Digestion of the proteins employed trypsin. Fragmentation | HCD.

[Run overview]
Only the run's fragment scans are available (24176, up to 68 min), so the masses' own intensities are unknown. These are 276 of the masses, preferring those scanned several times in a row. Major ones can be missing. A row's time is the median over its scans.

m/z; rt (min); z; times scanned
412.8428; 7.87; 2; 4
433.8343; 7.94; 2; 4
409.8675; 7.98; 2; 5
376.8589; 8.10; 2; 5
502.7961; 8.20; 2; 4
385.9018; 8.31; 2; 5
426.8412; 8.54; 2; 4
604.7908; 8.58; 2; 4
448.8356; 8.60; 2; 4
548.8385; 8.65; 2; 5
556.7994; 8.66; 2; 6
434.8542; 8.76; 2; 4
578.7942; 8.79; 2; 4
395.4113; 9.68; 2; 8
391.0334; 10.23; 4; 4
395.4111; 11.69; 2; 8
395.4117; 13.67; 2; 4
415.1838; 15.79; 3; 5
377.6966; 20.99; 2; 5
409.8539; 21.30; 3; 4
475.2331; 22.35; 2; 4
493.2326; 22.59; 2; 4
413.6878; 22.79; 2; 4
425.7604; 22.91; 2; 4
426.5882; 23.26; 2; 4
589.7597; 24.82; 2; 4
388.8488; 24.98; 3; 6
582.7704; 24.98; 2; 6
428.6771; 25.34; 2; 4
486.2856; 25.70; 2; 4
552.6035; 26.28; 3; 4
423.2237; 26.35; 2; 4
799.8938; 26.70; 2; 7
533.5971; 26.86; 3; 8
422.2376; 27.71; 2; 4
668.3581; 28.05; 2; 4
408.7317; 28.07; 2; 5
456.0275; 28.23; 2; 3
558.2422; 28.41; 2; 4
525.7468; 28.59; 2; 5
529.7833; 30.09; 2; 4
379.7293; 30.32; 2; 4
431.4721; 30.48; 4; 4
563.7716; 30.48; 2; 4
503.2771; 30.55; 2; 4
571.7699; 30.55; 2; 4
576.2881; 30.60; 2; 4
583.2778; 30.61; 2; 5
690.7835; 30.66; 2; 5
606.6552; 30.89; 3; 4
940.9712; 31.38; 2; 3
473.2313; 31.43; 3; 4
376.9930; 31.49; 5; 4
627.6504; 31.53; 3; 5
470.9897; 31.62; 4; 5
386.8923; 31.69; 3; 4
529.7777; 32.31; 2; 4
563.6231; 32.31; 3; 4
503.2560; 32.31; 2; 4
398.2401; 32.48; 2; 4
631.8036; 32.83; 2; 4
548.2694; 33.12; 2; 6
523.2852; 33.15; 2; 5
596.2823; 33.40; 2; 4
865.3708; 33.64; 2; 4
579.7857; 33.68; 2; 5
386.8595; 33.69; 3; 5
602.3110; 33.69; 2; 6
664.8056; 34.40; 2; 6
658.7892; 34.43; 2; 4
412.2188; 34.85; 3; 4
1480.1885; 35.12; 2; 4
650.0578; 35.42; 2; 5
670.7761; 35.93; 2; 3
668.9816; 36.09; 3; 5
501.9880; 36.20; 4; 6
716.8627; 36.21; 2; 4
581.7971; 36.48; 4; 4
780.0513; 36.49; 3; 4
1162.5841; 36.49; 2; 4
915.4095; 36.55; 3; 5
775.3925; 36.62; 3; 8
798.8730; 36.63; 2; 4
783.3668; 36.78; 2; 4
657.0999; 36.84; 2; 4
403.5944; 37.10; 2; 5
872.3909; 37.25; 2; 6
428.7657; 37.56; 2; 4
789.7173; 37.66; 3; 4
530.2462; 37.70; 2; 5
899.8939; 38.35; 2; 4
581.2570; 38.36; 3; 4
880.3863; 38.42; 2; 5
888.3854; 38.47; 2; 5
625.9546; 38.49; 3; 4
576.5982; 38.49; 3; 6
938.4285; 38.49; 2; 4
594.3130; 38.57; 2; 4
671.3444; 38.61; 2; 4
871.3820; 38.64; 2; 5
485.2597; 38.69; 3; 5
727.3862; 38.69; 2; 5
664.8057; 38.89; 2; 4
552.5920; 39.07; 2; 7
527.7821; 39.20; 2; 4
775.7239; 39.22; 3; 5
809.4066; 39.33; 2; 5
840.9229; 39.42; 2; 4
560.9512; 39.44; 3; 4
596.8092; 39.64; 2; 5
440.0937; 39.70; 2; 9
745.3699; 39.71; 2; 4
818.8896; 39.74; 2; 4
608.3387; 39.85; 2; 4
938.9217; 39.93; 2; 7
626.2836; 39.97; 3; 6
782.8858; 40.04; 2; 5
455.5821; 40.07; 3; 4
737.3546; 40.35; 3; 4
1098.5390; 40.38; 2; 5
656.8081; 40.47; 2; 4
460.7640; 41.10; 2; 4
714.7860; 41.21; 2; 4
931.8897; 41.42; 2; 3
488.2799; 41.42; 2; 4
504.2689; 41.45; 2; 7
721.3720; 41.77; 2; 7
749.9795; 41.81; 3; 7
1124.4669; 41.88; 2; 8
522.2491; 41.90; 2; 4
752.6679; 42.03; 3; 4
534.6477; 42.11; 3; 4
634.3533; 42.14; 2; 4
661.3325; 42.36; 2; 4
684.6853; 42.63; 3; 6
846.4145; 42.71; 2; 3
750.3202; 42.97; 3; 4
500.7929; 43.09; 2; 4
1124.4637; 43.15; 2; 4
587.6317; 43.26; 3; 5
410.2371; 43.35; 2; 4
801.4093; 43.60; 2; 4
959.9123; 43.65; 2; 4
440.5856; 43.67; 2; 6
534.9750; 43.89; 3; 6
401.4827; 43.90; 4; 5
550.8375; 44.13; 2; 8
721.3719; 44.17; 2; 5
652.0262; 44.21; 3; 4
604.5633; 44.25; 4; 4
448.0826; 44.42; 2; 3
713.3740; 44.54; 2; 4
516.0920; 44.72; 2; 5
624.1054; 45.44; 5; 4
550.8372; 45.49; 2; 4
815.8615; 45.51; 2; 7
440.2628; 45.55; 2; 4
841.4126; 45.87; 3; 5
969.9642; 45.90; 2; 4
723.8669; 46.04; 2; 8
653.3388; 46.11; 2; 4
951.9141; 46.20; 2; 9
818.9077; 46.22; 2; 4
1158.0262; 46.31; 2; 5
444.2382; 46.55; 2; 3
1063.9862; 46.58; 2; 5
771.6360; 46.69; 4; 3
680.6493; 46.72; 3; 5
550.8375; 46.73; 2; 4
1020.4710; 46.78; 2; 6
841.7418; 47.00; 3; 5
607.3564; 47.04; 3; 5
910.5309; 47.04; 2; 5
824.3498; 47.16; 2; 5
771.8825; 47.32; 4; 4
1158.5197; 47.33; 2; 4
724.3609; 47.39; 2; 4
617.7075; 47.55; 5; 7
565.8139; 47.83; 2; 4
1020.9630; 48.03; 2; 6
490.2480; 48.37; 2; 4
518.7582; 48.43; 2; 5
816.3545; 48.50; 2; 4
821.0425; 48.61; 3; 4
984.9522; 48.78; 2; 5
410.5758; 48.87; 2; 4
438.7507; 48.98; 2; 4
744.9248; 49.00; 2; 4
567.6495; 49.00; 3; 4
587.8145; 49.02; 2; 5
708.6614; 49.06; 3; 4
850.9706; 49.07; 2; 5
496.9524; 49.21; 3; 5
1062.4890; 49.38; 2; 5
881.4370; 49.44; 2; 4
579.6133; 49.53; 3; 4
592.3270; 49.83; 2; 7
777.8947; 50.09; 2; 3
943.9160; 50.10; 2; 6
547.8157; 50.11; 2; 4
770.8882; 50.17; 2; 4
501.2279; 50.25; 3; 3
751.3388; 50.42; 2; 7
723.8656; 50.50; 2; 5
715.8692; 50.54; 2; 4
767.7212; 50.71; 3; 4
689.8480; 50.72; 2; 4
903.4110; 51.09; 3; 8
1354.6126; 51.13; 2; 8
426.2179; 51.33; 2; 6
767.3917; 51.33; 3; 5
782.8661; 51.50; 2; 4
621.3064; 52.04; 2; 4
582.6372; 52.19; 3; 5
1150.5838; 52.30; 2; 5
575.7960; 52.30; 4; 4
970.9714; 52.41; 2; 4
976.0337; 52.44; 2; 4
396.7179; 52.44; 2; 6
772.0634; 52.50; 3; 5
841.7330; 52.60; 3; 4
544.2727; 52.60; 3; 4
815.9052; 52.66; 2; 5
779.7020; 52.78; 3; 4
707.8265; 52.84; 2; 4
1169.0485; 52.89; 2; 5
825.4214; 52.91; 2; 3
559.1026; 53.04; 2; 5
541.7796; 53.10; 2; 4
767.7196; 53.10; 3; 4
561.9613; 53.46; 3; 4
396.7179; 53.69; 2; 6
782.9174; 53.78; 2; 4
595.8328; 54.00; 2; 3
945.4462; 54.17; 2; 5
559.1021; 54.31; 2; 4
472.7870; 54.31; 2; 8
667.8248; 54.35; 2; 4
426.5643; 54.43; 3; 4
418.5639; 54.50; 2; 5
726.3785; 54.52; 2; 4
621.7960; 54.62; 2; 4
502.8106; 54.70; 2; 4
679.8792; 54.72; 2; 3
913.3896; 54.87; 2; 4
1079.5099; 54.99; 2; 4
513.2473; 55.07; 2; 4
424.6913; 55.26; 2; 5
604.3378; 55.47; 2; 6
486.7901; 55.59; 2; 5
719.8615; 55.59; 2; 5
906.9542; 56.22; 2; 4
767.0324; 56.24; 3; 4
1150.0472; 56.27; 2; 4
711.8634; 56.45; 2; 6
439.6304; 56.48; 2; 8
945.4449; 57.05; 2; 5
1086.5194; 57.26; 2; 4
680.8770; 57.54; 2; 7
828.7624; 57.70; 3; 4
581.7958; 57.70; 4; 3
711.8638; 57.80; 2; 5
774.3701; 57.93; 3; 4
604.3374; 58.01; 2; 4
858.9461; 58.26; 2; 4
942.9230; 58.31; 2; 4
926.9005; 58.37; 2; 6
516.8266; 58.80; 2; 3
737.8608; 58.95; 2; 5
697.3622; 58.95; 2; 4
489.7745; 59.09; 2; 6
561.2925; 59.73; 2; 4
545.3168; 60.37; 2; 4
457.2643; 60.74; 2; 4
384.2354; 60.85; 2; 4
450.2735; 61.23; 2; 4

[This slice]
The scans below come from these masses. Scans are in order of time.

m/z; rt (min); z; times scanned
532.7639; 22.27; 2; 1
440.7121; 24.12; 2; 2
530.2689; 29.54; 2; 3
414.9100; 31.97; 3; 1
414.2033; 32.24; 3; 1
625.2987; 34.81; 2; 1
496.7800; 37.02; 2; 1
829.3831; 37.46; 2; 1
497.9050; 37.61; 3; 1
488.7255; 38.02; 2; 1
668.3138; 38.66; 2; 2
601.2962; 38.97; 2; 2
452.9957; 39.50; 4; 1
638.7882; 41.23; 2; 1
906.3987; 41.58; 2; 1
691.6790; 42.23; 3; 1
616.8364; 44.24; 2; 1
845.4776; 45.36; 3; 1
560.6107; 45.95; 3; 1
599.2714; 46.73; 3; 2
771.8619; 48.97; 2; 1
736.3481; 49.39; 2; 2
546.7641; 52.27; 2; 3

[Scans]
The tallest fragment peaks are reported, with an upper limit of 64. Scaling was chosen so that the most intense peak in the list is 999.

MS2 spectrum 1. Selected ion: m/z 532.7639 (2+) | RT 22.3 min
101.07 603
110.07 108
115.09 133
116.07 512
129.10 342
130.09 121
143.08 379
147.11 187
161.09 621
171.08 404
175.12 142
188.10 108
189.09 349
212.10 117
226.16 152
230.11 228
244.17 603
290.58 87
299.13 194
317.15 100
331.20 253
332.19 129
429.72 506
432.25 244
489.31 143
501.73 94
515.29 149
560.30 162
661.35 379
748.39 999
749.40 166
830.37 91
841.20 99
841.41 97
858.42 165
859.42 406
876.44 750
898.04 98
Peptide call: STQSTQTSPK 0.99
Annotation:
101.07 603 imm. Q
110.07 108 none
115.09 133 none
116.07 512 none
129.10 342 y1-18
130.09 121 y1-17
143.08 379 none
147.11 187 y1
161.09 621 a2
171.08 404 b2-18
175.12 142 none
188.10 108 none
189.09 349 b2
212.10 117 int(TQ-18)
226.16 152 y2-18
230.11 228 int(TQ)
244.17 603 y2
290.58 87 none
299.13 194 b3-18
317.15 100 b3
331.20 253 y3
332.19 129 none
429.72 506 y8-18^2
432.25 244 y4
489.31 143 none
501.73 94 none
515.29 149 none
560.30 162 y5
661.35 379 y6
748.39 999 y7
749.40 166 none
830.37 91 none
841.20 99 none
841.41 97 none
858.42 165 none
859.42 406 y8-17
876.44 750 y8
898.04 98 none

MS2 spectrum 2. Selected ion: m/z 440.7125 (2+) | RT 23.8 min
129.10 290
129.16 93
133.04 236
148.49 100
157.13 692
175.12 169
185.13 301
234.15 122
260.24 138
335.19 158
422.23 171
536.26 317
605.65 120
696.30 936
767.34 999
Peptide call: LAC(+57.02)NSTSK 0.99
Annotation:
129.10 290 y1-18
129.16 93 none
133.04 236 imm. C(cam)
148.49 100 none
157.13 692 a2
175.12 169 none
185.13 301 b2
234.15 122 y2
260.24 138 none
335.19 158 y3
422.23 171 y4
536.26 317 y5
605.65 120 none
696.30 936 y6
767.34 999 y7

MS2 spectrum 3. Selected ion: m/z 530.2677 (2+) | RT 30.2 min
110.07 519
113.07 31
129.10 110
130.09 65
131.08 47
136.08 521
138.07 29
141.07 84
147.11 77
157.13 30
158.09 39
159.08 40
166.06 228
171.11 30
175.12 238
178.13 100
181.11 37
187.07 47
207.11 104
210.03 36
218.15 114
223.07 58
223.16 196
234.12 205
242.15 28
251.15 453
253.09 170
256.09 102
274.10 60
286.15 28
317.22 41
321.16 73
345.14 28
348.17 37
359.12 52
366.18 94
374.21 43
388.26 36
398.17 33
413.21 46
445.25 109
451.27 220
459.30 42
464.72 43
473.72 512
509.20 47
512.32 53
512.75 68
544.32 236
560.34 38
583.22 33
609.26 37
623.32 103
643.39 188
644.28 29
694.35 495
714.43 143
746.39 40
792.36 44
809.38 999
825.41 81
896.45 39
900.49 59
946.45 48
Peptide call: LHDAGDIYR 0.90
Annotation:
110.07 519 imm. H
113.07 31 none
129.10 110 none
130.09 65 none
131.08 47 none
136.08 521 imm. Y
138.07 29 none
141.07 84 none
147.11 77 none
157.13 30 none
158.09 39 y1-17
159.08 40 none
166.06 228 none
171.11 30 none
175.12 238 y1
178.13 100 none
181.11 37 none
187.07 47 int(DA)
207.11 104 none
210.03 36 none
218.15 114 none
223.07 58 none
223.16 196 a2
234.12 205 none
242.15 28 none
251.15 453 b2
253.09 170 int(HD)
256.09 102 none
274.10 60 none
286.15 28 none
317.22 41 none
321.16 73 y2-17
345.14 28 none
348.17 37 b3-18
359.12 52 int(DAGD)
366.18 94 b3
374.21 43 none
388.26 36 none
398.17 33 none
413.21 46 none
445.25 109 none
451.27 220 y3
459.30 42 none
464.72 43 y8-18^2
473.72 512 y8^2
509.20 47 none
512.32 53 none
512.75 68 none
544.32 236 none
560.34 38 none
583.22 33 none
609.26 37 b6
623.32 103 y5
643.39 188 none
644.28 29 none
694.35 495 y6
714.43 143 none
746.39 40 none
792.36 44 y7-17
809.38 999 y7
825.41 81 none
896.45 39 none
900.49 59 none
946.45 48 none
Probably mixed in: GTDAAVVAAQR [z=2] - b2 159.08, b3 274.10, b4 345.14, y3 374.21, y4 445.25, y5 544.32, y6 643.39, y7 714.43, y9 900.49

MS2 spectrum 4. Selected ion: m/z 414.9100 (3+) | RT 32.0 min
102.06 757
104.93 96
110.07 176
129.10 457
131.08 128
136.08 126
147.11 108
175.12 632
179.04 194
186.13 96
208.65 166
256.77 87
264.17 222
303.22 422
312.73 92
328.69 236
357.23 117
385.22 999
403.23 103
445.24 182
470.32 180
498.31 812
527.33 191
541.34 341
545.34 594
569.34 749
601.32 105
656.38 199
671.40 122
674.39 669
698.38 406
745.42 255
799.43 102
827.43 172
Peptide call: RVELAEELKR 0.99
Annotation:
102.06 757 imm. E
104.93 96 none
110.07 176 none
129.10 457 none
131.08 128 none
136.08 126 none
147.11 108 none
175.12 632 y1
179.04 194 none
186.13 96 none
208.65 166 y3^2
256.77 87 none
264.17 222 y4-18^2
303.22 422 y2
312.73 92 none
328.69 236 y5-18^2
357.23 117 a3
385.22 999 b3
403.23 103 none
445.24 182 none
470.32 180 none
498.31 812 b4
527.33 191 y4-18
541.34 341 a5
545.34 594 y4
569.34 749 b5
601.32 105 none
656.38 199 y5-18
671.40 122 none
674.39 669 y5
698.38 406 b6
745.42 255 y6
799.43 102 a7
827.43 172 b7

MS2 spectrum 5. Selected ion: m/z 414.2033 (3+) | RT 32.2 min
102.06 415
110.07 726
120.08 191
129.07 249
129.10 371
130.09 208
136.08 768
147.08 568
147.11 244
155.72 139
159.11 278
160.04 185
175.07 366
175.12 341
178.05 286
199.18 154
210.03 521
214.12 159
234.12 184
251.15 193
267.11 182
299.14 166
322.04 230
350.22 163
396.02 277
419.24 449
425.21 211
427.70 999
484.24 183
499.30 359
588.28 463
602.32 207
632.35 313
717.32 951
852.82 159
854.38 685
Peptide call: SSVIHEYYSR 0.99
Annotation:
102.06 415 imm. E
110.07 726 imm. H
120.08 191 none
129.07 249 none
129.10 371 none
130.09 208 none
136.08 768 imm. Y
147.08 568 a2
147.11 244 none
155.72 139 none
159.11 278 none
160.04 185 none
175.07 366 b2
175.12 341 y1
178.05 286 none
199.18 154 none
210.03 521 none
214.12 159 none
234.12 184 none
251.15 193 int(IH)
267.11 182 int(HE)
299.14 166 none
322.04 230 none
350.22 163 int(VIH)
396.02 277 none
419.24 449 none
425.21 211 y3
427.70 999 y6^2
484.24 183 y7^2
499.30 359 none
588.28 463 y4
602.32 207 none
632.35 313 none
717.32 951 y5
852.82 159 none
854.38 685 y6

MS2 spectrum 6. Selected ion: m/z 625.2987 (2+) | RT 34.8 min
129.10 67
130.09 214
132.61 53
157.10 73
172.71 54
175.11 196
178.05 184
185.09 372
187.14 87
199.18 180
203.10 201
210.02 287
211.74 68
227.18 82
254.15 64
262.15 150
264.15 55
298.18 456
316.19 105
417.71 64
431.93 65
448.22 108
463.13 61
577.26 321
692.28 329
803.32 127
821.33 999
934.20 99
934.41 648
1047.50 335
Peptide call: TTLIEDEGESR 0.99
Annotation:
129.10 67 none
130.09 214 none
132.61 53 none
157.10 73 none
172.71 54 none
175.11 196 a2
178.05 184 none
185.09 372 b2-18
187.14 87 none
199.18 180 int(LI-28)
203.10 201 b2
210.02 287 none
211.74 68 none
227.18 82 int(LI)
254.15 64 none
262.15 150 y2
264.15 55 none
298.18 456 b3-18
316.19 105 b3
417.71 64 none
431.93 65 none
448.22 108 y4
463.13 61 none
577.26 321 y5
692.28 329 y6
803.32 127 y7-18
821.33 999 y7
934.20 99 none
934.41 648 y8
1047.50 335 y9

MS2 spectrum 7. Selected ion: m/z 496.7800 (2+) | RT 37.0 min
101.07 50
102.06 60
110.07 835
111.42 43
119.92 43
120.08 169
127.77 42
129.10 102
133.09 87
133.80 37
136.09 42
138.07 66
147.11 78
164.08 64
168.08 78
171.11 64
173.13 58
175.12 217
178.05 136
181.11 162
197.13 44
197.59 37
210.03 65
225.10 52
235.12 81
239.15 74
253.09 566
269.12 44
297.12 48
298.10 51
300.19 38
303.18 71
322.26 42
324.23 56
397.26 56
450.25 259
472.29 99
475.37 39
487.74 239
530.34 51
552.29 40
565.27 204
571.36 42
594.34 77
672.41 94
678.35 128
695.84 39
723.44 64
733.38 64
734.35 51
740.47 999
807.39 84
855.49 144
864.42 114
Peptide call: HDPLLLER 0.90
Annotation:
101.07 50 none
102.06 60 imm. E
110.07 835 imm. H
111.42 43 none
119.92 43 none
120.08 169 none
127.77 42 none
129.10 102 none
133.09 87 none
133.80 37 none
136.09 42 none
138.07 66 none
147.11 78 none
164.08 64 none
168.08 78 none
171.11 64 none
173.13 58 none
175.12 217 y1
178.05 136 none
181.11 162 none
197.13 44 none
197.59 37 none
210.03 65 none
225.10 52 a2
235.12 81 none
239.15 74 none
253.09 566 b2
269.12 44 none
297.12 48 none
298.10 51 none
300.19 38 none
303.18 71 none
322.26 42 none
324.23 56 none
397.26 56 none
450.25 259 none
472.29 99 none
475.37 39 none
487.74 239 none
530.34 51 y4
552.29 40 none
565.27 204 none
571.36 42 none
594.34 77 none
672.41 94 none
678.35 128 none
695.84 39 none
723.44 64 y6-17
733.38 64 none
734.35 51 none
740.47 999 y6
807.39 84 none
855.49 144 y7
864.42 114 none

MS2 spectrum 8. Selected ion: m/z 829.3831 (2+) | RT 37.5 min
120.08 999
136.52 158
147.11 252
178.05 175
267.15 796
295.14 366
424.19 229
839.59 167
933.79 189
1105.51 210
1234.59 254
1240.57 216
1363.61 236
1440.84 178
Peptide call: FFEEDDTQELKEK 0.90
Annotation:
120.08 999 imm. F
136.52 158 none
147.11 252 y1
178.05 175 none
267.15 796 a2
295.14 366 b2
424.19 229 b3
839.59 167 none
933.79 189 none
1105.51 210 none
1234.59 254 none
1240.57 216 none
1363.61 236 y11
1440.84 178 none

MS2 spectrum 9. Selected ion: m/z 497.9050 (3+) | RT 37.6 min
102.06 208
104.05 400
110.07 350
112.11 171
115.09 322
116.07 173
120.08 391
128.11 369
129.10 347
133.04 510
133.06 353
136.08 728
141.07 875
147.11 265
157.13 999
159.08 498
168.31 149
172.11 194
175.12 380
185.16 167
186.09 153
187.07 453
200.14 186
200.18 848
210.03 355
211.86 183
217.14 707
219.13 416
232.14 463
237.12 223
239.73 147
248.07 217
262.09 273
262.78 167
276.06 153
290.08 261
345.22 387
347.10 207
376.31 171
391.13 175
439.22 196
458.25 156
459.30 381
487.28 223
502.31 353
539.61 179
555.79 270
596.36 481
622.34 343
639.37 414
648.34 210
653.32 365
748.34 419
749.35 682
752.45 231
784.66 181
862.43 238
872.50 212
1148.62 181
Peptide call: ADC(+57.02)ETYLHR(+0.98)IGR 0.90
Annotation:
102.06 208 imm. E
104.05 400 none
110.07 350 imm. H
112.11 171 none
115.09 322 none
116.07 173 none
120.08 391 none
128.11 369 none
129.10 347 none
133.04 510 imm. C(cam)
133.06 353 none
136.08 728 imm. Y
141.07 875 none
147.11 265 none
157.13 999 none
159.08 498 a2
168.31 149 none
172.11 194 none
175.12 380 y1
185.16 167 none
186.09 153 none
187.07 453 b2
200.14 186 none
200.18 848 none
210.03 355 none
211.86 183 none
217.14 707 none
219.13 416 none
232.14 463 y2
237.12 223 none
239.73 147 none
248.07 217 none
262.09 273 none
262.78 167 none
276.06 153 none
290.08 261 none
345.22 387 y3
347.10 207 b3
376.31 171 none
391.13 175 int(C(+57.02)ET)
439.22 196 none
458.25 156 y7^2
459.30 381 none
487.28 223 none
502.31 353 y4
539.61 179 none
555.79 270 none
596.36 481 none
622.34 343 y5-17
639.37 414 y5
648.34 210 none
653.32 365 y10^2
748.34 419 none
749.35 682 none
752.45 231 y6
784.66 181 none
862.43 238 none
872.50 212 none
1148.62 181 none

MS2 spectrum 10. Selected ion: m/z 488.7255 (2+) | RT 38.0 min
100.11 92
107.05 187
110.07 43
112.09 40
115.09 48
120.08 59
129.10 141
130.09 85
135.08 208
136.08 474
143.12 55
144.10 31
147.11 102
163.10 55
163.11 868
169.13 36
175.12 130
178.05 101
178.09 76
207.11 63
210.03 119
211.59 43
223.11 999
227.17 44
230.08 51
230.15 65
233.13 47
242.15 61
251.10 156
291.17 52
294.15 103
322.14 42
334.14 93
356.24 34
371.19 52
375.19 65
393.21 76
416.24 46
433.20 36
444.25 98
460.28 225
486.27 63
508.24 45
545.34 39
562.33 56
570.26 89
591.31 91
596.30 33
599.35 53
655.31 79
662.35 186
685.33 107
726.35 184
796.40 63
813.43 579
Peptide call: SYAFDVM(+15.99)K 0.99
Annotation:
100.11 92 none
107.05 187 none
110.07 43 none
112.09 40 none
115.09 48 none
120.08 59 imm. F
129.10 141 y1-18
130.09 85 y1-17
135.08 208 none
136.08 474 imm. Y
143.12 55 none
144.10 31 none
147.11 102 y1
163.10 55 none
163.11 868 none
169.13 36 none
175.12 130 none
178.05 101 none
178.09 76 none
207.11 63 none
210.03 119 none
211.59 43 none
223.11 999 a2
227.17 44 none
230.08 51 none
230.15 65 y2-64
233.13 47 none
242.15 61 none
251.10 156 b2
291.17 52 none
294.15 103 y2
322.14 42 b3
334.14 93 int(AFD)
356.24 34 none
371.19 52 none
375.19 65 none
393.21 76 y3
416.24 46 none
433.20 36 int(AFDV)
444.25 98 y4-64
460.28 225 none
486.27 63 none
508.24 45 y4
545.34 39 none
562.33 56 none
570.26 89 none
591.31 91 y5-64
596.30 33 none
599.35 53 none
655.31 79 y5
662.35 186 y6-64
685.33 107 none
726.35 184 y6
796.40 63 none
813.43 579 none

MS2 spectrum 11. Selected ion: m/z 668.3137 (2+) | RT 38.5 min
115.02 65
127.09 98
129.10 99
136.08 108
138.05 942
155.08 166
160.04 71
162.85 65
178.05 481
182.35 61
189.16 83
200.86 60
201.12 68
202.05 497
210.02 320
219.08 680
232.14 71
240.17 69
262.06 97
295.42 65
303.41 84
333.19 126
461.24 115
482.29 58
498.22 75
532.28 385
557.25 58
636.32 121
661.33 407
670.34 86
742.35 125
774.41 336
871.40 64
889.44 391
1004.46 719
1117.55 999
Peptide call: AM(+15.99)LDDLEAQTGR 0.99
Annotation:
115.02 65 none
127.09 98 none
129.10 99 none
136.08 108 none
138.05 942 none
155.08 166 b2-64
160.04 71 none
162.85 65 none
178.05 481 none
182.35 61 none
189.16 83 none
200.86 60 none
201.12 68 none
202.05 497 none
210.02 320 none
219.08 680 b2
232.14 71 y2
240.17 69 none
262.06 97 none
295.42 65 none
303.41 84 none
333.19 126 y3
461.24 115 y4
482.29 58 none
498.22 75 b5-64
532.28 385 y5
557.25 58 none
636.32 121 precursor-64^2
661.33 407 y6
670.34 86 none
742.35 125 none
774.41 336 y7
871.40 64 none
889.44 391 y8
1004.46 719 y9
1117.55 999 y10

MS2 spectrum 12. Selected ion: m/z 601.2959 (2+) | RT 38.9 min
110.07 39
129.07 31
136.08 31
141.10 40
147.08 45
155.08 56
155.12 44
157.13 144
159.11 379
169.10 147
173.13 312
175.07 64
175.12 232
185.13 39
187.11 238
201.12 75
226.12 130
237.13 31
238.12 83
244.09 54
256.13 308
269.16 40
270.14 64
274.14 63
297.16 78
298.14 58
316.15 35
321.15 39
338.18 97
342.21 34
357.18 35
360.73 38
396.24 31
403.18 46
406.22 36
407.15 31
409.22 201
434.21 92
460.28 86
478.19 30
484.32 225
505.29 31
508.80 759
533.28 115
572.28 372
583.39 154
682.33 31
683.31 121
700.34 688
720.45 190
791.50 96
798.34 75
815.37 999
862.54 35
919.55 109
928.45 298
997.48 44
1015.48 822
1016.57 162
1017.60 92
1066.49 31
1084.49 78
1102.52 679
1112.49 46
Peptide call: VSSLDQYAYR 0.99
Annotation:
110.07 39 none
129.07 31 none
136.08 31 imm. Y
141.10 40 none
147.08 45 int(SS-28)
155.08 56 none
155.12 44 none
157.13 144 none
159.11 379 a2
169.10 147 b2-18
173.13 312 int(SL-28)
175.07 64 int(SS)
175.12 232 y1
185.13 39 none
187.11 238 b2
201.12 75 int(SL)
226.12 130 none
237.13 31 none
238.12 83 none
244.09 54 int(DQ)
256.13 308 b3-18
269.16 40 none
270.14 64 none
274.14 63 b3
297.16 78 none
298.14 58 int(SLD-18)
316.15 35 int(SLD)
321.15 39 y2-17
338.18 97 y2
342.21 34 none
357.18 35 int(LDQ)
360.73 38 none
396.24 31 none
403.18 46 int(SSLD)
406.22 36 none
407.15 31 int(DQY)
409.22 201 y3
434.21 92 none
460.28 86 none
478.19 30 int(DQYA)
484.32 225 none
505.29 31 none
508.80 759 none
533.28 115 none
572.28 372 y4
583.39 154 none
682.33 31 none
683.31 121 y5-17
700.34 688 y5
720.45 190 none
791.50 96 none
798.34 75 y6-17
815.37 999 y6
862.54 35 none
919.55 109 none
928.45 298 y7
997.48 44 y8-18
1015.48 822 y8
1016.57 162 none
1017.60 92 none
1066.49 31 none
1084.49 78 none
1102.52 679 y9
1112.49 46 none
Probably mixed in: ALPGAAHVPLVR [z=2] - b2 185.13, y4 484.32, y5 583.39, y6 720.45, y9 919.55

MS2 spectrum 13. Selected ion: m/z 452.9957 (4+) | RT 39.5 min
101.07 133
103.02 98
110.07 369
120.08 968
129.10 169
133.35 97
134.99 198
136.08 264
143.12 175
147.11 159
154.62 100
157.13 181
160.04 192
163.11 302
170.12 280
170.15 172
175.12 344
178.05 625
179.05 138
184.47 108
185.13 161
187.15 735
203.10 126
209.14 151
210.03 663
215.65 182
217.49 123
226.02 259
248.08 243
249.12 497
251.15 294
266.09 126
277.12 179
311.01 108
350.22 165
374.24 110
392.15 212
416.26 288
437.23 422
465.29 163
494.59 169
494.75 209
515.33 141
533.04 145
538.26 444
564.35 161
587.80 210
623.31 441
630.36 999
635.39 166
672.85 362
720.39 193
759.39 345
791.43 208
Peptide call: TLLHVAVSDVNDDVRR 0.99
Annotation:
101.07 133 none
103.02 98 none
110.07 369 imm. H
120.08 968 none
129.10 169 none
133.35 97 none
134.99 198 none
136.08 264 none
143.12 175 none
147.11 159 none
154.62 100 none
157.13 181 none
160.04 192 none
163.11 302 none
170.12 280 none
170.15 172 none
175.12 344 y1
178.05 625 none
179.05 138 none
184.47 108 none
185.13 161 none
187.15 735 a2
203.10 126 none
209.14 151 none
210.03 663 none
215.65 182 y3^2
217.49 123 none
226.02 259 none
248.08 243 none
249.12 497 none
251.15 294 none
266.09 126 none
277.12 179 none
311.01 108 none
350.22 165 int(LHV)
374.24 110 none
392.15 212 none
416.26 288 none
437.23 422 y7^2
465.29 163 b4
494.59 169 y13^3
494.75 209 y8^2
515.33 141 none
533.04 145 none
538.26 444 y9^2
564.35 161 b5
587.80 210 y10^2
623.31 441 y11^2
630.36 999 none
635.39 166 b6
672.85 362 y12^2
720.39 193 none
759.39 345 none
791.43 208 none

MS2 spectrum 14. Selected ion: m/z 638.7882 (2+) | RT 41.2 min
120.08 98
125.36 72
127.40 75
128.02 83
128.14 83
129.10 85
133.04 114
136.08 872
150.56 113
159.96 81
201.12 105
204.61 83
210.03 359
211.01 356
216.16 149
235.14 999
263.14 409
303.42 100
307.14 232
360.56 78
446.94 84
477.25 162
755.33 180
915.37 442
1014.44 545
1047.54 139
Peptide call: VYVC(+57.02)DYGLC(+57.02)K 0.99
Annotation:
120.08 98 none
125.36 72 none
127.40 75 none
128.02 83 none
128.14 83 none
129.10 85 y1-18
133.04 114 imm. C(cam)
136.08 872 imm. Y
150.56 113 none
159.96 81 none
201.12 105 none
204.61 83 none
210.03 359 none
211.01 356 none
216.16 149 none
235.14 999 a2
263.14 409 b2
303.42 100 none
307.14 232 y2
360.56 78 none
446.94 84 none
477.25 162 y4
755.33 180 y6
915.37 442 y7
1014.44 545 y8
1047.54 139 none

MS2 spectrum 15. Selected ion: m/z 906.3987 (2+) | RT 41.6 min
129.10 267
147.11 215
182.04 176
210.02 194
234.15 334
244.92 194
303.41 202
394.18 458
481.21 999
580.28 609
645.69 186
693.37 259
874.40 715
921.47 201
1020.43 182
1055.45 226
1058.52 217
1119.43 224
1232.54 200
Peptide call: DM(+15.99)TQFDHDIIVSC(+57.02)SK 0.99
Annotation:
129.10 267 y1-18
147.11 215 y1
182.04 176 none
210.02 194 none
234.15 334 y2
244.92 194 none
303.41 202 none
394.18 458 y3
481.21 999 y4
580.28 609 y5
645.69 186 none
693.37 259 y6
874.40 715 precursor-64^2
921.47 201 y8
1020.43 182 none
1055.45 226 b9-64
1058.52 217 y9
1119.43 224 b9
1232.54 200 b10

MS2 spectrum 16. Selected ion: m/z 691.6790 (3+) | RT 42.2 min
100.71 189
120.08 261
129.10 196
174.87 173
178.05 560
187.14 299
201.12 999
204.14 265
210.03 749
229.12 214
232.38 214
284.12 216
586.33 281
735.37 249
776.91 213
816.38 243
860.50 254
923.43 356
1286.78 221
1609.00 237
Peptide call: unassigned

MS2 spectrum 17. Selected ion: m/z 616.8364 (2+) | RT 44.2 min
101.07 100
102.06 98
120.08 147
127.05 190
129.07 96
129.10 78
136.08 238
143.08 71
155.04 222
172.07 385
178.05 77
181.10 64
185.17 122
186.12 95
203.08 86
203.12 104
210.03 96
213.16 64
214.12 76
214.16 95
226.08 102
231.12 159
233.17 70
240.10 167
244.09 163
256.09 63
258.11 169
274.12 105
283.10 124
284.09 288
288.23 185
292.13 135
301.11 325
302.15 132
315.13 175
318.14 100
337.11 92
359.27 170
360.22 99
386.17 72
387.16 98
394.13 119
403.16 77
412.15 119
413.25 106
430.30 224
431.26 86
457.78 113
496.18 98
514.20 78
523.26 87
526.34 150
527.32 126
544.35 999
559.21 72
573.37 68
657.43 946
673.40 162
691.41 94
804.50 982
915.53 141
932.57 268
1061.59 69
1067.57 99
Peptide call: QEGLGGFLAGVGK 0.50 or QEGLGGFIAGVGK 0.50
Annotation, taking the likeliest candidate:
101.07 100 a1
102.06 98 imm. E
120.08 147 imm. F
127.05 190 none
129.07 96 none
129.10 78 y1-18
136.08 238 none
143.08 71 none
155.04 222 none
172.07 385 none
178.05 77 none
181.10 64 none
185.17 122 none
186.12 95 y2-18
203.08 86 none
203.12 104 none
210.03 96 none
213.16 64 none
214.12 76 int(GVG)
214.16 95 none
226.08 102 none
231.12 159 none
233.17 70 none
240.10 167 b2-18
244.09 163 none
256.09 63 none
258.11 169 b2
274.12 105 none
283.10 124 none
284.09 288 none
288.23 185 none
292.13 135 none
301.11 325 none
302.15 132 none
315.13 175 b3
318.14 100 none
337.11 92 none
359.27 170 none
360.22 99 y4
386.17 72 none
387.16 98 none
394.13 119 none
403.16 77 none
412.15 119 none
413.25 106 none
430.30 224 none
431.26 86 y5
457.78 113 none
496.18 98 none
514.20 78 none
523.26 87 none
526.34 150 none
527.32 126 y6-17
544.35 999 y6
559.21 72 none
573.37 68 none
657.43 946 none
673.40 162 none
691.41 94 y7
804.50 982 none
915.53 141 none
932.57 268 none
1061.59 69 none
1067.57 99 none

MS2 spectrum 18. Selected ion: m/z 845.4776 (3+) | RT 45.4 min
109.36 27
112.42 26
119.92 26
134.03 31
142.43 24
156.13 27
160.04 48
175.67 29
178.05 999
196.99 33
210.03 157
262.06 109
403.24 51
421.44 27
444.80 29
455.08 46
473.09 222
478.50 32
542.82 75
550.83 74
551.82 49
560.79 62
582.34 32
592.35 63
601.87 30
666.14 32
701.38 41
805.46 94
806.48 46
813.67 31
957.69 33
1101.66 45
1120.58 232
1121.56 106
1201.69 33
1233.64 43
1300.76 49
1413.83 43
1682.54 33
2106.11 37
Peptide call: no confident match

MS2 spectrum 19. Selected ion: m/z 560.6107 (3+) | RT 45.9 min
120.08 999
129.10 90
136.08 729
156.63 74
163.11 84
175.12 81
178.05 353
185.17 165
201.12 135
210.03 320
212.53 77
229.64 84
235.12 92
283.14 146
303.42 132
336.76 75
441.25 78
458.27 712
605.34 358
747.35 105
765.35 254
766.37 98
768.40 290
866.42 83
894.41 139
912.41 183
Peptide call: HPLEGSSGFYFPSVR 0.90
Annotation:
120.08 999 imm. F
129.10 90 none
136.08 729 imm. Y
156.63 74 none
163.11 84 none
175.12 81 y1
178.05 353 none
185.17 165 none
201.12 135 none
210.03 320 none
212.53 77 none
229.64 84 y4^2
235.12 92 b2
283.14 146 none
303.42 132 none
336.76 75 none
441.25 78 y4-17
458.27 712 y4
605.34 358 y5
747.35 105 b8-18
765.35 254 b8
766.37 98 none
768.40 290 y6
866.42 83 none
894.41 139 b9-18
912.41 183 b9

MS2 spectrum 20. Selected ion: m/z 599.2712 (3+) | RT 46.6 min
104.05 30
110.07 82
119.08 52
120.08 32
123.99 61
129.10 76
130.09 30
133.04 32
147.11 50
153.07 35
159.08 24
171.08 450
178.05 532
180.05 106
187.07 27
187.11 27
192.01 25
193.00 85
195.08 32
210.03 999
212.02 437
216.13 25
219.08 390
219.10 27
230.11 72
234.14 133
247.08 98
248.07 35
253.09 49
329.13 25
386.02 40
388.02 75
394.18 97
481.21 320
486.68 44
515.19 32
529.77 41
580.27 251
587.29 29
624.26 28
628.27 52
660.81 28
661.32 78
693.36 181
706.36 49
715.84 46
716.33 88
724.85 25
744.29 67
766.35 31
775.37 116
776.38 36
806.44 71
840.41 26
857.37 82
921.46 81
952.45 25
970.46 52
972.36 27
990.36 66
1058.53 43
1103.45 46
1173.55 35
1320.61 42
Against scan 15, the neutral mass is about 15.99 Da lighter. The peaks in common include scan 15's y1, y2, y3, y4, y5, y6, y8 and y9. Shifted by that mass: scan 15's b9 to 1103.45.
Peptide call: DMTQFDHDIIVSC(+57.02)SK 0.99
Annotation:
104.05 30 imm. M
110.07 82 imm. H
119.08 52 none
120.08 32 imm. F
123.99 61 none
129.10 76 y1-18
130.09 30 y1-17
133.04 32 imm. C(cam)
147.11 50 y1
153.07 35 none
159.08 24 none
171.08 450 none
178.05 532 none
180.05 106 none
187.07 27 none
187.11 27 none
192.01 25 none
193.00 85 none
195.08 32 none
210.03 999 none
212.02 437 none
216.13 25 y2-18
219.08 390 a2
219.10 27 none
230.11 72 int(TQ)
234.14 133 y2
247.08 98 b2
248.07 35 none
253.09 49 int(DH)
329.13 25 none
386.02 40 none
388.02 75 none
394.18 97 y3
481.21 320 y4
486.68 44 b8-18^2
515.19 32 int(FDHD)
529.77 41 y9^2
580.27 251 y5
587.29 29 y10^2
624.26 28 none
628.27 52 none
660.81 28 y11^2
661.32 78 none
693.36 181 y6
706.36 49 none
715.84 46 y12-18^2
716.33 88 y12-17^2
724.85 25 y12^2
744.29 67 none
766.35 31 y13-18^2
775.37 116 y13^2
776.38 36 none
806.44 71 y7
840.41 26 none
857.37 82 none
921.46 81 y8
952.45 25 none
970.46 52 none
972.36 27 b8-18
990.36 66 b8
1058.53 43 y9
1103.45 46 b9
1173.55 35 y10
1320.61 42 y11

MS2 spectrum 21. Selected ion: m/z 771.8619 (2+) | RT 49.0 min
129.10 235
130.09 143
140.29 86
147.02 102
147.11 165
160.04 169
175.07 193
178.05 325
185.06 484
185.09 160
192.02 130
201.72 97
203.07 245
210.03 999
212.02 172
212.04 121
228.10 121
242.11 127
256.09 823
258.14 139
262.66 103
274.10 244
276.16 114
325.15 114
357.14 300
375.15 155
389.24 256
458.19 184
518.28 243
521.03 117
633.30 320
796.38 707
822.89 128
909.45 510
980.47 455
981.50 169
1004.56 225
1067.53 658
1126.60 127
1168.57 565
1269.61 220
Peptide call: DSATTSALYDELEK 0.99
Annotation:
129.10 235 y1-18
130.09 143 y1-17
140.29 86 none
147.02 102 none
147.11 165 y1
160.04 169 none
175.07 193 a2
178.05 325 none
185.06 484 b2-18
185.09 160 none
192.02 130 none
201.72 97 none
203.07 245 b2
210.03 999 none
212.02 172 none
212.04 121 none
228.10 121 none
242.11 127 none
256.09 823 b3-18
258.14 139 y2-18
262.66 103 none
274.10 244 b3
276.16 114 y2
325.15 114 none
357.14 300 b4-18
375.15 155 b4
389.24 256 y3
458.19 184 b5-18
518.28 243 y4
521.03 117 none
633.30 320 y5
796.38 707 y6
822.89 128 none
909.45 510 y7
980.47 455 y8
981.50 169 none
1004.56 225 none
1067.53 658 y9
1126.60 127 none
1168.57 565 y10
1269.61 220 y11

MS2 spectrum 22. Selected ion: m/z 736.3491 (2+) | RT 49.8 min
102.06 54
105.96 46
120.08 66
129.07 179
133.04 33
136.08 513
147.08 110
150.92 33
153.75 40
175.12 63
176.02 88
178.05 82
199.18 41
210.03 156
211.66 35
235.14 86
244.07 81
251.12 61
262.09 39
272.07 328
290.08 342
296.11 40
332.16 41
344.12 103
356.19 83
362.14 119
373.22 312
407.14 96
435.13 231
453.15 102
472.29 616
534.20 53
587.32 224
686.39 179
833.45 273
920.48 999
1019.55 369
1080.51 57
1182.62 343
Peptide call: EC(+57.02)YVSFVDVPTR 0.99
Annotation:
102.06 54 a1
105.96 46 none
120.08 66 imm. F
129.07 179 none
133.04 33 imm. C(cam)
136.08 513 imm. Y
147.08 110 none
150.92 33 none
153.75 40 none
175.12 63 y1
176.02 88 none
178.05 82 none
199.18 41 none
210.03 156 none
211.66 35 none
235.14 86 none
244.07 81 none
251.12 61 none
262.09 39 a2
272.07 328 b2-18
290.08 342 b2
296.11 40 none
332.16 41 none
344.12 103 none
356.19 83 y3-17
362.14 119 none
373.22 312 y3
407.14 96 none
435.13 231 b3-18
453.15 102 b3
472.29 616 y4
534.20 53 b4-18
587.32 224 y5
686.39 179 y6
833.45 273 y7
920.48 999 y8
1019.55 369 y9
1080.51 57 none
1182.62 343 y10

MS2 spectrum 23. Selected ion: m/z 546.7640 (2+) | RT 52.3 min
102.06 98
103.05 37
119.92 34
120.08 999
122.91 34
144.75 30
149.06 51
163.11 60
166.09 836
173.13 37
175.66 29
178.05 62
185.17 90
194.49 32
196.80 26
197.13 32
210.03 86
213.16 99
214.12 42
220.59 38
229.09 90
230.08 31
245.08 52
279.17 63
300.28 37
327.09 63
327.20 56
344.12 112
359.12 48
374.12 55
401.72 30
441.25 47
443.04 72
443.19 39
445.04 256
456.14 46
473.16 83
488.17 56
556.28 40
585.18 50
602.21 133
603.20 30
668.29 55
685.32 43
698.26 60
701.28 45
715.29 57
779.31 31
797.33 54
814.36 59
Peptide call: IVNNDEEIF 0.99
Annotation:
102.06 98 imm. E
103.05 37 none
119.92 34 none
120.08 999 imm. F
122.91 34 none
144.75 30 none
149.06 51 none
163.11 60 none
166.09 836 y1
173.13 37 none
175.66 29 none
178.05 62 none
185.17 90 a2
194.49 32 none
196.80 26 none
197.13 32 none
210.03 86 none
213.16 99 b2
214.12 42 int(VN)
220.59 38 none
229.09 90 int(NN)
230.08 31 int(ND)
245.08 52 int(DE)
279.17 63 y2
300.28 37 none
327.09 63 none
327.20 56 b3
344.12 112 int(NND)
359.12 48 int(NDE)
374.12 55 int(DEE)
401.72 30 none
441.25 47 none
443.04 72 none
443.19 39 int(VNND)
445.04 256 none
456.14 46 none
473.16 83 int(NNDE)
488.17 56 int(NDEE)
556.28 40 none
585.18 50 none
602.21 133 none
603.20 30 none
668.29 55 b6-17
685.32 43 b6
698.26 60 none
701.28 45 none
715.29 57 none
779.31 31 none
797.33 54 b7-17
814.36 59 b7

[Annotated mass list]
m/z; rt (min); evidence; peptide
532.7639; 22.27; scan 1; STQSTQTSPK
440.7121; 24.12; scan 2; LAC(+57.02)NSTSK
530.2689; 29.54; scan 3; LHDAGDIYR
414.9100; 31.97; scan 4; RVELAEELKR
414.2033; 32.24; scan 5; SSVIHEYYSR
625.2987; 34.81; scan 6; TTLIEDEGESR
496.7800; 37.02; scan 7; HDPLLLER
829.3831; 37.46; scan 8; FFEEDDTQELKEK
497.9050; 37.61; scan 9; ADC(+57.02)ETYLHR(+0.98)IGR
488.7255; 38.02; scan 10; SYAFDVM(+15.99)K
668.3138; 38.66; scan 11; AM(+15.99)LDDLEAQTGR
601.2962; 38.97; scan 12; VSSLDQYAYR
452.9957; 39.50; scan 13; TLLHVAVSDVNDDVRR
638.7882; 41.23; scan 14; VYVC(+57.02)DYGLC(+57.02)K
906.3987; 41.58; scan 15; DM(+15.99)TQFDHDIIVSC(+57.02)SK
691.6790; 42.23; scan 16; no label
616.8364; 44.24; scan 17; QEGLGGFLAGVGK (I or L uncertain)
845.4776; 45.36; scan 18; no label
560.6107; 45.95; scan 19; HPLEGSSGFYFPSVR
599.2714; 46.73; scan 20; DMTQFDHDIIVSC(+57.02)SK
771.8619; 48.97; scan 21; DSATTSALYDELEK
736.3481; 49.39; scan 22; EC(+57.02)YVSFVDVPTR
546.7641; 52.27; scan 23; IVNNDEEIF